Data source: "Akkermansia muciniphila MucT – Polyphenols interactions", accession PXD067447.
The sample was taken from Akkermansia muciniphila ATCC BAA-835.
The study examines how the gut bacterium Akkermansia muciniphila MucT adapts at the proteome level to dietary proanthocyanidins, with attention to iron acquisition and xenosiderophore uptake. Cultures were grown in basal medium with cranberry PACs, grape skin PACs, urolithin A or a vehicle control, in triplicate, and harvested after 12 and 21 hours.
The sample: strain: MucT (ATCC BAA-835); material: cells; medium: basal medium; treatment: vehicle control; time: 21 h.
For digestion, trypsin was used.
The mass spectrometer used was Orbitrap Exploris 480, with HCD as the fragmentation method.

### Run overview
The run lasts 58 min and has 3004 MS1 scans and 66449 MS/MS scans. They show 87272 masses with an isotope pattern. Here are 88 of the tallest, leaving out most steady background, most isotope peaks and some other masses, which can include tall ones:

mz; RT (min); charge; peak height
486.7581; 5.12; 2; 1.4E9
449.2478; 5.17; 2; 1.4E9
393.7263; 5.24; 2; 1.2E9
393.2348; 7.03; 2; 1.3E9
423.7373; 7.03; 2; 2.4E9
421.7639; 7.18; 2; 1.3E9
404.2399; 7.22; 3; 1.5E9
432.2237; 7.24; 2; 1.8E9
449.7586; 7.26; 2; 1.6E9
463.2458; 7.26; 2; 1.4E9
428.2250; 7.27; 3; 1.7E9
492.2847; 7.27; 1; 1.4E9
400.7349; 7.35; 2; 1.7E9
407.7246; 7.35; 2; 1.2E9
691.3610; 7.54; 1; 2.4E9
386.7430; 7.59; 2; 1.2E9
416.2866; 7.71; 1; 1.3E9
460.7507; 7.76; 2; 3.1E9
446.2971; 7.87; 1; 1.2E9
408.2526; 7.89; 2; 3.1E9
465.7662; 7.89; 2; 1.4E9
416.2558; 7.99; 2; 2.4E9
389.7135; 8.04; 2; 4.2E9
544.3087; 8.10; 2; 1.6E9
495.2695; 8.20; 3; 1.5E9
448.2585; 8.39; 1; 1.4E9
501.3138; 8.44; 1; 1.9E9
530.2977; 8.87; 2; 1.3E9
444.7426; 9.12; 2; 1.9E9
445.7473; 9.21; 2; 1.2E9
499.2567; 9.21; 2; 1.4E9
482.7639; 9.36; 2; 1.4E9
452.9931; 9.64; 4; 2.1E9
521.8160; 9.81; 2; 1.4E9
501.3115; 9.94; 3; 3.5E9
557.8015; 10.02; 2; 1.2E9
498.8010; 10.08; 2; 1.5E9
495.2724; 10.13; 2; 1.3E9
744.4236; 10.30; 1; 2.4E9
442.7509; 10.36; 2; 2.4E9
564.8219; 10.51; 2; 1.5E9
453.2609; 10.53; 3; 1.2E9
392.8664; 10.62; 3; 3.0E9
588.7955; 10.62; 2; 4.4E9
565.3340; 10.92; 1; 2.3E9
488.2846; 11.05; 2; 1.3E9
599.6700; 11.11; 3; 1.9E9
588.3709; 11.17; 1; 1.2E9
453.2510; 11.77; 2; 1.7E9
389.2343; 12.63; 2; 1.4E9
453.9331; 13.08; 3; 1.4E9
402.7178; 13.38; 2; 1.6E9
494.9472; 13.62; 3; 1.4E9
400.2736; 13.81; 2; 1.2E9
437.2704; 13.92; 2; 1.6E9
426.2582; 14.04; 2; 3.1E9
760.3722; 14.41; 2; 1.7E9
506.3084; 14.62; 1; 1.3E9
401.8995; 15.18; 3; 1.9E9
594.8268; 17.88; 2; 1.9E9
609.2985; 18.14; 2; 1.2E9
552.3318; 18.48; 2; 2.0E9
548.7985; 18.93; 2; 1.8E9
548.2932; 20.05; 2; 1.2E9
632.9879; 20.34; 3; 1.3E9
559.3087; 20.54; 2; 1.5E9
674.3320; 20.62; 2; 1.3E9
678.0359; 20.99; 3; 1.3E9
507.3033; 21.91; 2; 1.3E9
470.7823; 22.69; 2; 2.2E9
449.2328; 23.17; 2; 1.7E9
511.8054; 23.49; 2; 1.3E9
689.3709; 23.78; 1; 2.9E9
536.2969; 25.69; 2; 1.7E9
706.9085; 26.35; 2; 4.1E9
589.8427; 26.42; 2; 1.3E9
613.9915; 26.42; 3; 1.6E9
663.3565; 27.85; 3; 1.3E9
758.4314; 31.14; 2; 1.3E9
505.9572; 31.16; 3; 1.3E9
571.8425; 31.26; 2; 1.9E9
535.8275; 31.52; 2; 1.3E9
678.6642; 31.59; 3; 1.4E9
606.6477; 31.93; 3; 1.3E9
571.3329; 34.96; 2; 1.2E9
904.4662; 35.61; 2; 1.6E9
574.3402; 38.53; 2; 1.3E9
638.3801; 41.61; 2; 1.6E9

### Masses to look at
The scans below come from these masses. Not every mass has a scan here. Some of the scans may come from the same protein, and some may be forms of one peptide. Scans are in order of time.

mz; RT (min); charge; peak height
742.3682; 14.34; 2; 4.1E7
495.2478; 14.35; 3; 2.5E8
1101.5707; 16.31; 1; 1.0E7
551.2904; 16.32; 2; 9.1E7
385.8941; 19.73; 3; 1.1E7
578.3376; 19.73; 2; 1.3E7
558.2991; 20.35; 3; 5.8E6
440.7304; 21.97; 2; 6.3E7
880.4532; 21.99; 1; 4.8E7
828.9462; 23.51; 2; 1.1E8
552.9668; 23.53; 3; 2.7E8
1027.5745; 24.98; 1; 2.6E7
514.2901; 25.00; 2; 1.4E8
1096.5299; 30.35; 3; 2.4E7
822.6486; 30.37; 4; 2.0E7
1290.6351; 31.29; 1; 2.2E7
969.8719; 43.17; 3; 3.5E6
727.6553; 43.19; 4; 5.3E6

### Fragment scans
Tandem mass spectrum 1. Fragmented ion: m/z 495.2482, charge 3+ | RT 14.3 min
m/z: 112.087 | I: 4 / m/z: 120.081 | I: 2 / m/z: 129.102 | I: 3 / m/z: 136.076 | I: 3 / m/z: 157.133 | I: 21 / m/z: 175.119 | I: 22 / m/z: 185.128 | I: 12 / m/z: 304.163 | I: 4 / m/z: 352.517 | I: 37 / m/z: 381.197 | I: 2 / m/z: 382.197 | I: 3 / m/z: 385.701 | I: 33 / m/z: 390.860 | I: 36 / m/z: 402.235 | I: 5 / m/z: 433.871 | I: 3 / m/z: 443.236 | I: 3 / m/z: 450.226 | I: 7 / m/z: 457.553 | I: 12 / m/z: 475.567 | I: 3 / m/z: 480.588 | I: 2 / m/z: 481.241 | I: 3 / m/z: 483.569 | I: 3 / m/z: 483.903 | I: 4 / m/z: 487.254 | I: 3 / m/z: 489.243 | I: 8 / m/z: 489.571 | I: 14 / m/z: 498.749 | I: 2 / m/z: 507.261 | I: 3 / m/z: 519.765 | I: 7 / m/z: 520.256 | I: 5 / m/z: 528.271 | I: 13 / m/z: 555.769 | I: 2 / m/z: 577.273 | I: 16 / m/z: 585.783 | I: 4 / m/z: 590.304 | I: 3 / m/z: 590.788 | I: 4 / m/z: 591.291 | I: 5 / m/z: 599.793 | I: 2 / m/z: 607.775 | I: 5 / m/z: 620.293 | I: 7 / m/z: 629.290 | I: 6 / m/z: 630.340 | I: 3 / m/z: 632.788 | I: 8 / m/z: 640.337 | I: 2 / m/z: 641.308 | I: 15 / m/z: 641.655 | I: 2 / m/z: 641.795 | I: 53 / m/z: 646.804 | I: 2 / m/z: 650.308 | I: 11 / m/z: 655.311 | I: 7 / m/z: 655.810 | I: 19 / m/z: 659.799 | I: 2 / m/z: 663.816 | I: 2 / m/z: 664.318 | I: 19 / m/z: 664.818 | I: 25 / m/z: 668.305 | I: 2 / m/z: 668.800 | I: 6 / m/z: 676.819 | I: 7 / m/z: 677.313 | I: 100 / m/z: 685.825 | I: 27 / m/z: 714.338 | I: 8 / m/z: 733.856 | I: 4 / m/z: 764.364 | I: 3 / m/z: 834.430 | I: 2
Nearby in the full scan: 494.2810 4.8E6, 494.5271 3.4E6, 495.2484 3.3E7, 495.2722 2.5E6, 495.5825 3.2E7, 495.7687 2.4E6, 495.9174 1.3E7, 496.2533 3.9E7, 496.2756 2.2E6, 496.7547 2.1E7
Fragment ions:
112.087,imm R-NH3
120.081,imm F
136.076,imm Y
157.133,a2
175.119,y1
185.128,b2
304.163,y2
385.701,y5(2+)
390.860,y8(3+)
433.871,y9(3+)
443.236,y3-NH3
450.226,y6(2+)
457.553,y10(3+)
489.243,precursor-H2O(3+)
489.571,precursor-NH3(3+)
519.765,y7-NH3(2+)
528.271,y7(2+)
577.273,y8-NH3(2+)
585.783,y8(2+)
590.304,y4-NH3
590.788,b9(2+)
591.291,b9(2+) isotope
641.308,y9-H2O(2+)
641.795,y9-NH3(2+)
646.804,b10-NH3(2+)
650.308,y9(2+)
655.311,b10(2+)
676.819,y10-H2O(2+)
677.313,y10-NH3(2+)
685.825,y10(2+)
714.338,b6
Peptide matches:
1) LAEDREYFRER - secure, 99%

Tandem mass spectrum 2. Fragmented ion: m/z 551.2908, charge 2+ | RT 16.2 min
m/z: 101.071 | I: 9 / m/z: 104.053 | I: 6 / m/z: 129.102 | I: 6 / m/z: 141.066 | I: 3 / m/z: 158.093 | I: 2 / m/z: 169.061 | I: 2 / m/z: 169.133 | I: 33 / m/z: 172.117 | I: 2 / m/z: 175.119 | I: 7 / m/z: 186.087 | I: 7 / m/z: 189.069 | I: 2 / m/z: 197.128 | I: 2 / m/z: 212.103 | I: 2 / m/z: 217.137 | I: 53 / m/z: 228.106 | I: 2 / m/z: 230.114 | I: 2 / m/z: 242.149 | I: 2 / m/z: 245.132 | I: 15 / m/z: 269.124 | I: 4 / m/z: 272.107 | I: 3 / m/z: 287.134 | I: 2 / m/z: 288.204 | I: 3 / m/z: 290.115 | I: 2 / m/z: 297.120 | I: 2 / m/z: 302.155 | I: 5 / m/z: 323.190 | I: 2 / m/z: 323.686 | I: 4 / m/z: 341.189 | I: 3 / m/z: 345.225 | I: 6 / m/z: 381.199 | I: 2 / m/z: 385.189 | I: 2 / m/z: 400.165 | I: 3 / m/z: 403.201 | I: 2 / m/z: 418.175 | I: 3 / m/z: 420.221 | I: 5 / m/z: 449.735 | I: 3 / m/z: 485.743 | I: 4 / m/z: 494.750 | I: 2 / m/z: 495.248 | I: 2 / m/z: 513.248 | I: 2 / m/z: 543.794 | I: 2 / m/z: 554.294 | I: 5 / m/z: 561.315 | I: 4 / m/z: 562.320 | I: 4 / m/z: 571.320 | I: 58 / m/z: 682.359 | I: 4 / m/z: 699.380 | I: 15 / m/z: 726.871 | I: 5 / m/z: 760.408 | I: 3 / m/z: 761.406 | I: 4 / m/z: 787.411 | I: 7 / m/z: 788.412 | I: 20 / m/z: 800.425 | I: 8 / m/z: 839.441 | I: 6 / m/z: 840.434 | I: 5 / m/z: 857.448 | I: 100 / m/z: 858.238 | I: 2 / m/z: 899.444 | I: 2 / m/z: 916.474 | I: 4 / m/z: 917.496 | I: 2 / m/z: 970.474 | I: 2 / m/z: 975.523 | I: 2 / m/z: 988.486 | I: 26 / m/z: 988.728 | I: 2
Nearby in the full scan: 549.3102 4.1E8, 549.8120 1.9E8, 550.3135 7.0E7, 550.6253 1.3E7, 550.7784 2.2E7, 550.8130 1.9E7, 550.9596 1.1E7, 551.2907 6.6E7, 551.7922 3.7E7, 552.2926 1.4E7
Fragment ions:
101.071,imm Q
104.053,imm M
158.093,y1-NH3
175.119,y1
189.069,int(MG)
212.103,int(TQ-H2O)
217.137,a2
230.114,int(TQ)
245.132,b2
269.124,int(GTQ-H2O)
272.107,int(MGT-H2O)
287.134,int(GTQ)
288.204,y2
290.115,int(MGT)
302.155,b3
341.189,y6-H2O(2+)
345.225,y3
385.189,b4-H2O
403.201,b4
418.175,int(MGTQ)
420.221,y8-H2O(2+)
485.743,y9-H2O(2+)
494.750,y9(2+)
495.248,y9(2+) isotope
513.248,b5-H2O
554.294,y5-NH3
571.320,y5
682.359,y6-NH3
699.380,y6
800.425,y7
839.441,y8-H2O
857.448,y8
970.474,y9-H2O
988.486,y9
Peptide matches:
1) IMGTQPEGIR - secure, 99%

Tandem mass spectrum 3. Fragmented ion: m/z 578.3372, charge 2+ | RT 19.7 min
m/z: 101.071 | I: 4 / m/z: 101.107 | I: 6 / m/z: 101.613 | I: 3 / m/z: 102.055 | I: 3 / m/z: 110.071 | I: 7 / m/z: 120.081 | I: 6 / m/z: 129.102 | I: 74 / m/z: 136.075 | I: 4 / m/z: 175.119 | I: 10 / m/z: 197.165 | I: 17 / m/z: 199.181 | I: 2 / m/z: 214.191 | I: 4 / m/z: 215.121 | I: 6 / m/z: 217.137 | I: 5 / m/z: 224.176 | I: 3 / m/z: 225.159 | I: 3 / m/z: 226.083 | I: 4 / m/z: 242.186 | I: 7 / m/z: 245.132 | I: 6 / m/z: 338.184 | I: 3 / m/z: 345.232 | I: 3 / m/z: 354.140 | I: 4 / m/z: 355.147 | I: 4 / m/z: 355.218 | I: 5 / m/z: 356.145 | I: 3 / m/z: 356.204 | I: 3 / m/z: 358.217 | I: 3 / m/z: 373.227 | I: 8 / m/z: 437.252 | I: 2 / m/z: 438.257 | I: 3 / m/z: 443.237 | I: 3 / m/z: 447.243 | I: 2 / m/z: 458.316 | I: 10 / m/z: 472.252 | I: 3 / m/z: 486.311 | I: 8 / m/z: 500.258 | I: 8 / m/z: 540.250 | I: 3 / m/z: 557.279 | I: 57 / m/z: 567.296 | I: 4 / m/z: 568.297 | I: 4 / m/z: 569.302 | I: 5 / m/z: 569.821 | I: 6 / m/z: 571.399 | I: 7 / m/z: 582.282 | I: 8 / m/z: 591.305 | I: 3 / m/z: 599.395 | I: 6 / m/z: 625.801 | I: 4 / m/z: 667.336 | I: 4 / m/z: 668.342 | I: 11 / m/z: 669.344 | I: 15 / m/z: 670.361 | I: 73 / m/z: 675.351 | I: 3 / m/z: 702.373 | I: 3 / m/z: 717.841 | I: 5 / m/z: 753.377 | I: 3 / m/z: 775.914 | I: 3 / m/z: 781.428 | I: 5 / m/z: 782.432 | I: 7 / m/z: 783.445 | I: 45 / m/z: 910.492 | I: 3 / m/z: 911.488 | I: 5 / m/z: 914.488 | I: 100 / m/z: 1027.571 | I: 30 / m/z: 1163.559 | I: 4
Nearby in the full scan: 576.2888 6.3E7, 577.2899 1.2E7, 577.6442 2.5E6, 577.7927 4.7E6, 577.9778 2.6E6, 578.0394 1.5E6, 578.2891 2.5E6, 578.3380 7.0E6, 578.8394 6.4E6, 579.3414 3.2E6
Fragment ions:
101.107,a1
175.119,y1
214.191,a2
217.137,int(IM-CO)
224.176,b2-H2O
225.159,b2-NH3
242.186,b2
245.132,int(IM)
345.232,a3
355.218,b3-H2O
356.204,b3-NH3
358.217,int(IMI)
373.227,b3
443.237,y4
458.316,a4
486.311,b4
500.258,y5
540.250,y6-NH3
557.279,y6
569.821,precursor-NH3(2+)
571.399,a5
599.395,b5
670.361,y7
783.445,y8
914.488,y9
1027.571,y10
Peptide matches:
1) KIMILGGGPNR - secure, 99%

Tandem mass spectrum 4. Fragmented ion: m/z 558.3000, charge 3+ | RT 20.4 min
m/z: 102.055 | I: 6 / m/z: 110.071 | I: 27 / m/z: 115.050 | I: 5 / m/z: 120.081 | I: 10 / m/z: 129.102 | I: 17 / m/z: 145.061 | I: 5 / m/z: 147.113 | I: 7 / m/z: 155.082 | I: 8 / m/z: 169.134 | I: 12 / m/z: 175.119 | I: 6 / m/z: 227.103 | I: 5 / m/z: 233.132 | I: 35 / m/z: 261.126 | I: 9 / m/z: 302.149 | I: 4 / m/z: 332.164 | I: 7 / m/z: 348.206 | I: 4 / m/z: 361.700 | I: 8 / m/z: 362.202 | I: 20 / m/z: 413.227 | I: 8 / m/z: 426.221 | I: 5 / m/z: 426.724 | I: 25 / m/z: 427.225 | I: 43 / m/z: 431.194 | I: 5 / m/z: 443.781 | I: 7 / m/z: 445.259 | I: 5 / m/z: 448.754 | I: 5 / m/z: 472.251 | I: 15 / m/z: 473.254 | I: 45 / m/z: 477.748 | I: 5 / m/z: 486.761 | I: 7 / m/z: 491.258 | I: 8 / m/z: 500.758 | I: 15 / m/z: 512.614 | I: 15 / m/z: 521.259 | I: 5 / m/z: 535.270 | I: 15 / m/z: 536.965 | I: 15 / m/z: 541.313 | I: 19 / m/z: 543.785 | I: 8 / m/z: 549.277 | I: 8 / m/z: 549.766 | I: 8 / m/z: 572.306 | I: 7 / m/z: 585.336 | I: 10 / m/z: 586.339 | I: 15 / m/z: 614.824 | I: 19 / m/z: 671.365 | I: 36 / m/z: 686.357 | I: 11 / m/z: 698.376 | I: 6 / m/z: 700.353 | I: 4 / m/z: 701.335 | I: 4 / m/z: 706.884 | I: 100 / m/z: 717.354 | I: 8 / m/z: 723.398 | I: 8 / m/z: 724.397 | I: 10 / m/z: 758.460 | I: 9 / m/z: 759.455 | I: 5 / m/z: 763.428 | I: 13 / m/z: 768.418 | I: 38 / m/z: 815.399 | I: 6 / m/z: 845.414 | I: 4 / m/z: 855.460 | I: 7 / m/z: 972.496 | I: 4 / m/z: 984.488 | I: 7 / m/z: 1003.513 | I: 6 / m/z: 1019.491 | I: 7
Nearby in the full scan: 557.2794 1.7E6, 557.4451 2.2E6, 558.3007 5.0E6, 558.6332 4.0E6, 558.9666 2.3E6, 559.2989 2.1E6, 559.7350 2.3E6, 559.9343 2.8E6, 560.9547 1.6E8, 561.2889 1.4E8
Fragment ions:
102.055,imm E
175.119,y1
233.132,a2
261.126,b2
332.164,b3
491.258,y5
536.965,precursor-CH4SO(3+)
614.824,y11(2+)
671.365,y12(2+)
698.376,y13-NH3(2+)
706.884,y13(2+)
717.354,y7
763.428,y14(2+)
845.414,y8
984.488,y9-NH3
Peptide matches:
1) M[+15.9949]IALNIRQPESGTAR - secure, 99%

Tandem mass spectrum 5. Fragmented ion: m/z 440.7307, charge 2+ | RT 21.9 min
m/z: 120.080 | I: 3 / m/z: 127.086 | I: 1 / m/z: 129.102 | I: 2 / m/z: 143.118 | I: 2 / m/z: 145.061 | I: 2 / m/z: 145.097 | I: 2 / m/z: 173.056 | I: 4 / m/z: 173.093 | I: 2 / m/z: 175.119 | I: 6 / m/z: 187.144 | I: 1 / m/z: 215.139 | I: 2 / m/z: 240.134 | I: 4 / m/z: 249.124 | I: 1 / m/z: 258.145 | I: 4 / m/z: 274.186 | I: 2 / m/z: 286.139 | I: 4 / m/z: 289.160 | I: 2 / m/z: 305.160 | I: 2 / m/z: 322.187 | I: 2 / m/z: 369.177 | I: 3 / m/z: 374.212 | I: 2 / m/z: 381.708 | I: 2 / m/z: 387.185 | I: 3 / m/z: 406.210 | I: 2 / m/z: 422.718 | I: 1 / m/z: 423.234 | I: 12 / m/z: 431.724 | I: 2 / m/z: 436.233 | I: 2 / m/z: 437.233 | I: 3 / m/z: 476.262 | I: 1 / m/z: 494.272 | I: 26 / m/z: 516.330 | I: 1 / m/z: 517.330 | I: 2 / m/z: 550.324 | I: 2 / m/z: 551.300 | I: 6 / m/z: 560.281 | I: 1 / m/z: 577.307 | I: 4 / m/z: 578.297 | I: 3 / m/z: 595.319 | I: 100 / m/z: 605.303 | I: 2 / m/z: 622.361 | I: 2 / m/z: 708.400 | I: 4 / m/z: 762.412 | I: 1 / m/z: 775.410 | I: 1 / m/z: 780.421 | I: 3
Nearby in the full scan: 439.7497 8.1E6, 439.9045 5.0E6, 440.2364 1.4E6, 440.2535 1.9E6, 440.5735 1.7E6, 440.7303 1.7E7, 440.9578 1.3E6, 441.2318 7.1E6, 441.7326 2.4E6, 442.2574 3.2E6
Fragment ions:
120.080,imm F
145.061,a2
145.097,int(TA-CO)
173.056,b2
173.093,int(TA)
175.119,y1
187.144,int(IT-CO)
215.139,int(IT)
249.124,int(TF)
258.145,a3
286.139,b3
289.160,y5-H2O(2+)
305.160,y2-NH3
322.187,y2
369.177,b4-H2O
374.212,y7-H2O(2+)
387.185,b4
406.210,y3-NH3
423.234,y3
431.724,precursor-H2O(2+)
476.262,y4-H2O
494.272,y4
577.307,y5-H2O
578.297,y5-NH3
595.319,y5
708.400,y6
Peptide matches:
1) DGITATFR - secure, 99%

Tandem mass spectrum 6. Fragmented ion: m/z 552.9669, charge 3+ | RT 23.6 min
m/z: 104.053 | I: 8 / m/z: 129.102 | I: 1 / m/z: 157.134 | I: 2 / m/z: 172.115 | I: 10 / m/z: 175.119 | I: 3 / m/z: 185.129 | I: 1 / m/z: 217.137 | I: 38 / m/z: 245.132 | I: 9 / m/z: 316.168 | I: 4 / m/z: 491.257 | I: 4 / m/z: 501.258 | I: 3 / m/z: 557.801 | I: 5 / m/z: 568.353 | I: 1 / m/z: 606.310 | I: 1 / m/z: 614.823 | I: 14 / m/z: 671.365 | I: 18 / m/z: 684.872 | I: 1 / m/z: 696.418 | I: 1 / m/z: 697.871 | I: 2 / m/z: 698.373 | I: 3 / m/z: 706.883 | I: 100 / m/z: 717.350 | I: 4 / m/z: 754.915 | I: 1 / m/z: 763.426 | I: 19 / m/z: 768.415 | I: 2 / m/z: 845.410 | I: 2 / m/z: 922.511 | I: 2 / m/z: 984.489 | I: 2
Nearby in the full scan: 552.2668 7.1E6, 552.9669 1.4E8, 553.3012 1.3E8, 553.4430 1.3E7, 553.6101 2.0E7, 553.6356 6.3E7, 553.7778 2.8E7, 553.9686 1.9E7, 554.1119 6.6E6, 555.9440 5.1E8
Compared with scan 4, the neutral mass is about 16.00 Da lighter. Recurring here: scan 4's y1, y5, y7, y8, y11(2+), y12(2+), y13(2+) and y14(2+). Moved by the same mass: scan 4's b2 to 245.132, b3 to 316.168.
Fragment ions:
104.053,imm M
157.134,int(IA-CO)
175.119,y1
185.129,int(IA)
217.137,a2
245.132,b2
316.168,b3
491.257,y5
501.258,y9(2+)
557.801,y10(2+)
606.310,y11-NH3(2+)
614.823,y11(2+)
671.365,y12(2+)
698.373,y13-NH3(2+)
706.883,y13(2+)
717.350,y7
754.915,y14-NH3(2+)
763.426,y14(2+)
845.410,y8
984.489,y9-NH3
Peptide matches:
1) MIALNIRQPESGTAR - secure, 99%

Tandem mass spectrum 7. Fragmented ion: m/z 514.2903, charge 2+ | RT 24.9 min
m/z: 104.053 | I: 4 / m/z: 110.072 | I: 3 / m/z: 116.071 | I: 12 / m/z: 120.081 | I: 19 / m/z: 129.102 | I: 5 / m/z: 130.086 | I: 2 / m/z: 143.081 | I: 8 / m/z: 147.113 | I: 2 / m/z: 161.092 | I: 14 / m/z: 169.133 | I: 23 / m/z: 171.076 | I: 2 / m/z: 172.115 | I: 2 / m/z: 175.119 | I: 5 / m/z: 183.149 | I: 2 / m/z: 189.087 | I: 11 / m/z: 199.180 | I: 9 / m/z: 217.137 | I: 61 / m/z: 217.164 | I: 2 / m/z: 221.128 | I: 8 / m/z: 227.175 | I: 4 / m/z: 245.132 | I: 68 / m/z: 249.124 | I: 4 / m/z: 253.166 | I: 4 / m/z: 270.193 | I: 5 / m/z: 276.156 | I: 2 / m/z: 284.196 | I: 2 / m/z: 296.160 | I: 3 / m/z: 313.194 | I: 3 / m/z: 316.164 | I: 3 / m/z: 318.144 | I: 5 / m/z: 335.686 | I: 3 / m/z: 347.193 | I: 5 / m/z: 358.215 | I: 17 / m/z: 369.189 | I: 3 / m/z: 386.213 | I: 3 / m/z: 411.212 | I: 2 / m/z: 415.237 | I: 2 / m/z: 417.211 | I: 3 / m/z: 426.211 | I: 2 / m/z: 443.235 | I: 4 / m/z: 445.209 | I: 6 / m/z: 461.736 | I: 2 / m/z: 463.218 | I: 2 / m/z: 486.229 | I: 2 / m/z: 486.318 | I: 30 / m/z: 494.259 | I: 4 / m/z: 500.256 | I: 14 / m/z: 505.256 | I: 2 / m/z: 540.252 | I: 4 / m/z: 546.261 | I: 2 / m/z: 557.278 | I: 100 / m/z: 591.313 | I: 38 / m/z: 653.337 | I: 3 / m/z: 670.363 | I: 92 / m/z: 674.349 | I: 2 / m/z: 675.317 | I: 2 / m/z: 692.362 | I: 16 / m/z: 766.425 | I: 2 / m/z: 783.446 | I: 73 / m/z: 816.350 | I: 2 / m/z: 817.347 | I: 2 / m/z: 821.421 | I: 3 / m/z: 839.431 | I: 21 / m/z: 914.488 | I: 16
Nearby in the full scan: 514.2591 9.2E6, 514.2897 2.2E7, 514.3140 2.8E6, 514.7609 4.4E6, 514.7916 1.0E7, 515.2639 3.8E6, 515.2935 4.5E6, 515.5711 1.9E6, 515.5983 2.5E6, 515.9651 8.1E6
Against scan 3, this peptide measures about 128.09 Da lighter. Recurring here: that scan's y1, y4, y5, y6, y7, y8 and y9. Moved by the same mass: scan 3's b3 to 245.132 (b2 here), b4 to 358.215 (b3 here).
Fragment ions:
104.053,imm M
175.119,y1
199.180,int(IL-CO)
217.137,a2
227.175,int(IL)
245.132,b2
284.196,int(ILG)
335.686,y7(2+)
358.215,b3
369.189,y3-NH3
386.213,y3
415.237,int(MILG)
426.211,y4-NH3
443.235,y4
500.256,y5
540.252,y6-NH3
557.278,y6
653.337,y7-NH3
670.363,y7
766.425,y8-NH3
783.446,y8
914.488,y9
Peptide matches:
1) IMILGGGPNR - secure, 99%
Apparently also in the isolation window: STFTPFAEK (2+, m/z 514.26): y1 147.113, b2 189.087, y2 276.156, y3 347.193, y4 494.259, y5 591.313, y6 692.362, y7 839.431

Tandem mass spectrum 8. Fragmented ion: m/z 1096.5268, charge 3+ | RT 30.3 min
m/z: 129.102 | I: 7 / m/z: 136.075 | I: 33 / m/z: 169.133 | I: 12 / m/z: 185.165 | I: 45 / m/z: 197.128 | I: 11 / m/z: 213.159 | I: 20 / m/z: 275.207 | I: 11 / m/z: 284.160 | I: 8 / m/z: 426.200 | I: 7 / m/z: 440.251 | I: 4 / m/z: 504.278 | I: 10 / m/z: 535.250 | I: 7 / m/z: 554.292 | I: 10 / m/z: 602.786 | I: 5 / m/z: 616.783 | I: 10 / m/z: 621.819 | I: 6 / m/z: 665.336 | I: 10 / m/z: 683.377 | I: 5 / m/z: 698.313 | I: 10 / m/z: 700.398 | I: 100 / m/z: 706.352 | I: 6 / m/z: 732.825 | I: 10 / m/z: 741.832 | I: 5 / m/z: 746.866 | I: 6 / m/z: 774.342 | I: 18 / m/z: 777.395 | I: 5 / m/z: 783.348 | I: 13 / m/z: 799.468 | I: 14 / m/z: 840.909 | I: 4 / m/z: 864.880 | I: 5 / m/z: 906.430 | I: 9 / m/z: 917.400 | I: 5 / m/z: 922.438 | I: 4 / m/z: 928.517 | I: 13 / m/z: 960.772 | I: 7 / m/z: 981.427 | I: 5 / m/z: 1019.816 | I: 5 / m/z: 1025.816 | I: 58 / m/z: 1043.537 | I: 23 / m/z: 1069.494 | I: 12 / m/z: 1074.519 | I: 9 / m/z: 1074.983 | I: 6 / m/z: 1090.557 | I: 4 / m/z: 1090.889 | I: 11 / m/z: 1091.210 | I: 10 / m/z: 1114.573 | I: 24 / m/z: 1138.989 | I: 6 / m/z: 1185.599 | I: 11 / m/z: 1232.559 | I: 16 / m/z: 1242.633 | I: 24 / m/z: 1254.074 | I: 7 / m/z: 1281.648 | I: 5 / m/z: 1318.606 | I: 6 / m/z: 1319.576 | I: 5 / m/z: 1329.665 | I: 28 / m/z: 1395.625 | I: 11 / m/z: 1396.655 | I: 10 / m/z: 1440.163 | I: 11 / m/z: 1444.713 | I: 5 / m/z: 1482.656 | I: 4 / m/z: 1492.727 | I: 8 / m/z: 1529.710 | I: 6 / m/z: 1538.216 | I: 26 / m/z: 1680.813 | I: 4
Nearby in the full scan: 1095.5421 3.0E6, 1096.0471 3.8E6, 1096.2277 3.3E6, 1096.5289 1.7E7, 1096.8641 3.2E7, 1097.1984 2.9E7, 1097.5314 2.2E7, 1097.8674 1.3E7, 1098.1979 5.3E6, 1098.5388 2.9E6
Fragment ions:
129.102,y1-H2O
136.075,imm Y
169.133,int(VP-CO)
185.165,a2
197.128,int(VP)
213.159,b2
275.207,y2
284.160,int(PVS)
426.200,int(PVND)
440.251,int(PVSGV)
504.278,y4
554.292,int(PVNDK)
621.819,y12(2+)
665.336,y13(2+)
683.377,y6-NH3
700.398,y6
746.866,y14(2+)
799.468,y7
840.909,y16(2+)
922.438,y17(2+)
928.517,y8
1025.816,y28(3+)
1043.537,y9
1114.573,y10
1185.599,y11
1242.633,y12
1254.074,y22(2+)
1281.648,b12
1318.606,y23(2+)
1329.665,y13
1440.163,y26(2+)
1444.713,b13
1492.727,y14
1529.710,y28-NH3(2+)
1538.216,y28(2+)
1680.813,y16
Peptide matches:
1) IVPVSGVEHAEYYYSTYSGAADEVPVNDKK - secure, 99%

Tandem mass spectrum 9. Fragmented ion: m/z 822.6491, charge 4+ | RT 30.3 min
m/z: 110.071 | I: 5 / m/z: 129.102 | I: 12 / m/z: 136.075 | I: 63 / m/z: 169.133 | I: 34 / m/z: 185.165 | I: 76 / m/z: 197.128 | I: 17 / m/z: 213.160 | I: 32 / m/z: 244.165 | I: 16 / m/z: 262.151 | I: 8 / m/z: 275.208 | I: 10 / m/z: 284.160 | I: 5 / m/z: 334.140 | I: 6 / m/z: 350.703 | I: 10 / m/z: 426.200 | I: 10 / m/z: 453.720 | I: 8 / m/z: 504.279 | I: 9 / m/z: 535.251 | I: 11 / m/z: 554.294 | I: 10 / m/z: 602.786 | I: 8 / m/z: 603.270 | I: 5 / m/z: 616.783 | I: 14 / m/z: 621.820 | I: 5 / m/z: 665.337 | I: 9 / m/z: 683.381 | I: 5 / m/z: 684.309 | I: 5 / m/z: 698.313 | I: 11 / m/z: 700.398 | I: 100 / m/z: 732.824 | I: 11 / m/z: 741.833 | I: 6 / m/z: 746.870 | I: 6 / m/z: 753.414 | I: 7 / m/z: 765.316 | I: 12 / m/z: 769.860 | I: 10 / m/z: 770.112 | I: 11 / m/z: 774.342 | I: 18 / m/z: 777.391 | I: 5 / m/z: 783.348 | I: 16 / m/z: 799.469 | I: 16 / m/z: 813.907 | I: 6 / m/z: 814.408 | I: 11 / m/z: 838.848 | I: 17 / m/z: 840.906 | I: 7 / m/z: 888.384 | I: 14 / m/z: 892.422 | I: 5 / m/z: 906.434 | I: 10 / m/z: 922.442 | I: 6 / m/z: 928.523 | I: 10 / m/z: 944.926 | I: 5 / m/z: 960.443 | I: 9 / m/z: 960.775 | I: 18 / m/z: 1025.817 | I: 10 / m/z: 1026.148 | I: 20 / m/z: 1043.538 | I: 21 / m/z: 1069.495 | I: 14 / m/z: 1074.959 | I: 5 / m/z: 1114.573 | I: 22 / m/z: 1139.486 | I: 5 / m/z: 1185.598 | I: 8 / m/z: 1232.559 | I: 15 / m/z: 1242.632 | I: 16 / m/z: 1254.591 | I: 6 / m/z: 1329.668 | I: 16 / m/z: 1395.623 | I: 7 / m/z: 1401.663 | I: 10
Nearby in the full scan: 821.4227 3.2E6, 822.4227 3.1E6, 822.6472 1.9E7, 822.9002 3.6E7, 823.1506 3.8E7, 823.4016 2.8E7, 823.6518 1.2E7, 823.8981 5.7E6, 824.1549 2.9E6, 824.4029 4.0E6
The same neutral mass as scan 8, in a different charge state and at about the same time. The peaks in common include scan 8's y12, y12(2+), y13, y13(2+), y14(2+), y16(2+), y17(2+) and y28(3+).
Fragment ions:
110.071,imm H
129.102,y1-H2O
136.075,imm Y
169.133,int(VP-CO)
185.165,a2
197.128,int(VP)
213.160,b2
275.208,y2
284.160,int(PVS)
350.703,y6(2+)
426.200,int(PVND)
504.279,y4
554.294,int(PVNDK)
621.820,y12(2+)
665.337,y13(2+)
700.398,y6
746.870,y14(2+)
799.469,y7
840.906,y16(2+)
922.442,y17(2+)
960.443,y26(3+)
960.775,y26(3+) isotope
1025.817,y28(3+)
1026.148,y28(3+) isotope
1043.538,y9
1114.573,y10
1242.632,y12
1329.668,y13
Peptide matches:
1) IVPVSGVEHAEYYYSTYSGAADEVPVNDKK - secure, 99%

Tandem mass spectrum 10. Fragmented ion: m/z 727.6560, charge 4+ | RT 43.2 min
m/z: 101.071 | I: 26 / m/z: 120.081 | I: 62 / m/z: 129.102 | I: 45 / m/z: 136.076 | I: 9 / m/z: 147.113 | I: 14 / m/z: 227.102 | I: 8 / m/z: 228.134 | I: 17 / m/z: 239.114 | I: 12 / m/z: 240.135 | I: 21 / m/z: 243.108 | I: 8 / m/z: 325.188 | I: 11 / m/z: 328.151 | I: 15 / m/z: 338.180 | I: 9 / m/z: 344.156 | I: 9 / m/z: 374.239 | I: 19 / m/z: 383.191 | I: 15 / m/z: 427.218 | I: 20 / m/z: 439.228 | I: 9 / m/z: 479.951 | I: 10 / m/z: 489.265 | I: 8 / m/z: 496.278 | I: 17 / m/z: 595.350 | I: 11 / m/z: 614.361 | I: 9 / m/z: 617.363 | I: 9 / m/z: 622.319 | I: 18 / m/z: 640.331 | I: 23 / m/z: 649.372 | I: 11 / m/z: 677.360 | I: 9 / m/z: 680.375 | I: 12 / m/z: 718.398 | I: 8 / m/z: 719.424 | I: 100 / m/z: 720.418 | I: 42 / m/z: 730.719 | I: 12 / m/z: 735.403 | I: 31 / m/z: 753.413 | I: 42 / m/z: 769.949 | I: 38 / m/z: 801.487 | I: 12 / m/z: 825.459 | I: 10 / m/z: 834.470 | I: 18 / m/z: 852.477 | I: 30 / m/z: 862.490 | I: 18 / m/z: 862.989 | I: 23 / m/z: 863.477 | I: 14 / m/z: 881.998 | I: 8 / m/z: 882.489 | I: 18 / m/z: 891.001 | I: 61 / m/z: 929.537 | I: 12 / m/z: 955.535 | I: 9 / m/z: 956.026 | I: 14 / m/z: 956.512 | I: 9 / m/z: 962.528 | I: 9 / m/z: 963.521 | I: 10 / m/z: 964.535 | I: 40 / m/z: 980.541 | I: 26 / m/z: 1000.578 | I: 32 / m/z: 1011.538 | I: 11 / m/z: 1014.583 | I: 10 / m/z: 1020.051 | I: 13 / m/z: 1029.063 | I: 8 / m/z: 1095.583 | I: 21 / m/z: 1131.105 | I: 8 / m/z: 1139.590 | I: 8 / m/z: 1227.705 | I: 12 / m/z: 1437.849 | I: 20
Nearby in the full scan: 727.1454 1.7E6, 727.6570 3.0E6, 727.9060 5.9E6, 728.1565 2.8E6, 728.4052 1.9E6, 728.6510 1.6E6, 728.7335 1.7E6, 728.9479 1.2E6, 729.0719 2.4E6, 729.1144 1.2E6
Fragment ions:
101.071,imm Q
120.081,imm F
129.102,y1-H2O
147.113,y1
227.102,int(PE)
228.134,int(VQ)
240.135,b2-H2O
243.108,int(GGQ)
325.188,int(PLN)
344.156,int(GGQT)
374.239,y4
383.191,int(PEGV)
479.951,y14(3+)
489.265,y5
496.278,int(PEGVI)
614.361,y12(2+)
617.363,y6
622.319,b6-H2O
640.331,b6
719.424,y14(2+)
735.403,b7-H2O
753.413,b7
769.949,y15(2+)
801.487,y8
825.459,y16-NH3(2+)
834.470,b8-H2O
852.477,b8
862.490,y17(2+)
862.989,y17(2+) isotope
881.998,y18-H2O(2+)
882.489,y18-NH3(2+)
891.001,y18(2+)
929.537,y9
955.535,y19-H2O(2+)
956.026,y19-NH3(2+)
962.528,b9-H2O
963.521,b9-NH3
964.535,y19(2+)
980.541,b9
1000.578,y10
1020.051,y20-NH3(2+)
1227.705,y12
1437.849,y14
Peptide matches:
1) EKPEGVIVQFGGQTPLNIAQALKDAGVK - secure, 99%

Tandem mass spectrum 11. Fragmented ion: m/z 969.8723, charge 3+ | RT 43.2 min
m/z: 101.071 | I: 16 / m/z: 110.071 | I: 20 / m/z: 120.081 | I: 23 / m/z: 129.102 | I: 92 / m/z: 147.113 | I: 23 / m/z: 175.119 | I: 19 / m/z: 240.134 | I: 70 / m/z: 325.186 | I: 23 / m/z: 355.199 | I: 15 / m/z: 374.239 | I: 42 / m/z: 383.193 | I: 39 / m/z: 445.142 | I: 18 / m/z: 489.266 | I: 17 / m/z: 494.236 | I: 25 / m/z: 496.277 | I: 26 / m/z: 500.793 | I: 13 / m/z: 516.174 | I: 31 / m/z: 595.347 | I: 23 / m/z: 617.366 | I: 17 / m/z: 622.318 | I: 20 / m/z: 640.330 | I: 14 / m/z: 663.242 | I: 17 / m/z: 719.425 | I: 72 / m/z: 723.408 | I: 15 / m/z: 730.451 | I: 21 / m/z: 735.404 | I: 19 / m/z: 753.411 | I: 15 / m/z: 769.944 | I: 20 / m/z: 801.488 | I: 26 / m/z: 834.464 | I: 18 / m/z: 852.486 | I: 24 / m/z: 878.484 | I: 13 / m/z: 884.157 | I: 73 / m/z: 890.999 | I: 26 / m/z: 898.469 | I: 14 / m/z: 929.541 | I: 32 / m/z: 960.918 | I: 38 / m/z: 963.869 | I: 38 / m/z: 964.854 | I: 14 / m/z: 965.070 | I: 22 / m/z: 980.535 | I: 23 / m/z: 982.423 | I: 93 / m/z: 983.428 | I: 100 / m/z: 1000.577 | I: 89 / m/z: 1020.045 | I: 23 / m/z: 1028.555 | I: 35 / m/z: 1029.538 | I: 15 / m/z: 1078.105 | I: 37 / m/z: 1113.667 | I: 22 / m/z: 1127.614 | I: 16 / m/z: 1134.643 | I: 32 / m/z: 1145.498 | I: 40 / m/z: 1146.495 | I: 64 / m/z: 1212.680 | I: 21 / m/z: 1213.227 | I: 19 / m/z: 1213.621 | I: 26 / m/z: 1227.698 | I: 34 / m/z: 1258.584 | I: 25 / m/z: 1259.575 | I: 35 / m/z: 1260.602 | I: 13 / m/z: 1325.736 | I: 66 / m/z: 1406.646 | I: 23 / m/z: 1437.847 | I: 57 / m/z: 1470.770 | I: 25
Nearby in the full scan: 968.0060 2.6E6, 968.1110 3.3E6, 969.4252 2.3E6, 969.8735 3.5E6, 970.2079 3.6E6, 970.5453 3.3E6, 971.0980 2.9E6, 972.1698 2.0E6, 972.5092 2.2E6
The same neutral mass as scan 10, at another charge and at about the same time. Shared peaks include that scan's y8, y9, y10, y12, y14, y14(2+), y15(2+) and y18(2+).
Fragment ions:
101.071,imm Q
120.081,imm F
129.102,y1-H2O
147.113,y1
240.134,b2-H2O
325.186,int(PLN)
355.199,b3
374.239,y4
383.193,int(PEGV)
489.266,y5
496.277,int(PEGVI)
500.793,y10(2+)
595.347,int(PEGVIV)
617.366,y6
622.318,b6-H2O
640.330,b6
719.425,y14(2+)
730.451,y7
735.404,b7-H2O
753.411,b7
769.944,y15(2+)
801.488,y8
834.464,b8-H2O
852.486,b8
884.157,y26(3+)
890.999,y18(2+)
929.541,y9
963.869,precursor-H2O(3+)
980.535,b9
1000.577,y10
1020.045,y20-NH3(2+)
1028.555,y20(2+)
1078.105,y21(2+)
1113.667,y11
1127.614,b10
1134.643,y22(2+)
1212.680,y24(2+)
1227.698,y12
1325.736,y26(2+)
1437.847,y14
1470.770,b14
Peptide matches:
1) EKPEGVIVQFGGQTPLNIAQALKDAGVK - secure, 99%

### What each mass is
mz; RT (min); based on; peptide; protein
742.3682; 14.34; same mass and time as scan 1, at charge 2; LAEDREYFRER; carB
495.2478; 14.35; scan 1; LAEDREYFRER; carB
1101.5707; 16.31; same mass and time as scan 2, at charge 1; IMGTQPEGIR; carB
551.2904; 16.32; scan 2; IMGTQPEGIR; carB
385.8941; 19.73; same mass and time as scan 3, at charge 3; KIMILGGGPNR; carB
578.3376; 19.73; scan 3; KIMILGGGPNR; carB
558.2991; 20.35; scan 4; M[+15.9949]IALNIRQPESGTAR; carB
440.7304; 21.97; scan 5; DGITATFR; carB
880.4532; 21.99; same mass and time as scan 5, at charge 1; DGITATFR; carB
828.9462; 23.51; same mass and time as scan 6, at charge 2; MIALNIRQPESGTAR; carB
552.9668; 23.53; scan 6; MIALNIRQPESGTAR; carB
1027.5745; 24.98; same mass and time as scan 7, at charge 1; IMILGGGPNR; carB
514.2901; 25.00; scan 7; IMILGGGPNR; carB
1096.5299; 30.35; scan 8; IVPVSGVEHAEYYYSTYSGAADEVPVNDKK; carB
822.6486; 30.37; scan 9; IVPVSGVEHAEYYYSTYSGAADEVPVNDKK; carB
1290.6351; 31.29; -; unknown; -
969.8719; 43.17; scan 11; EKPEGVIVQFGGQTPLNIAQALKDAGVK; carB
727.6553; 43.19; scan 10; EKPEGVIVQFGGQTPLNIAQALKDAGVK; carB

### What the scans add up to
- Scans 1, 2, 3, 4, 5, 6, 7, 8, 9, 10 and 11: 8 peptides of Carbamoyl phosphate synthase large chain (carB, B2UPH5). These scans cover residues 516-564 and 626-689 of its 1064 residues.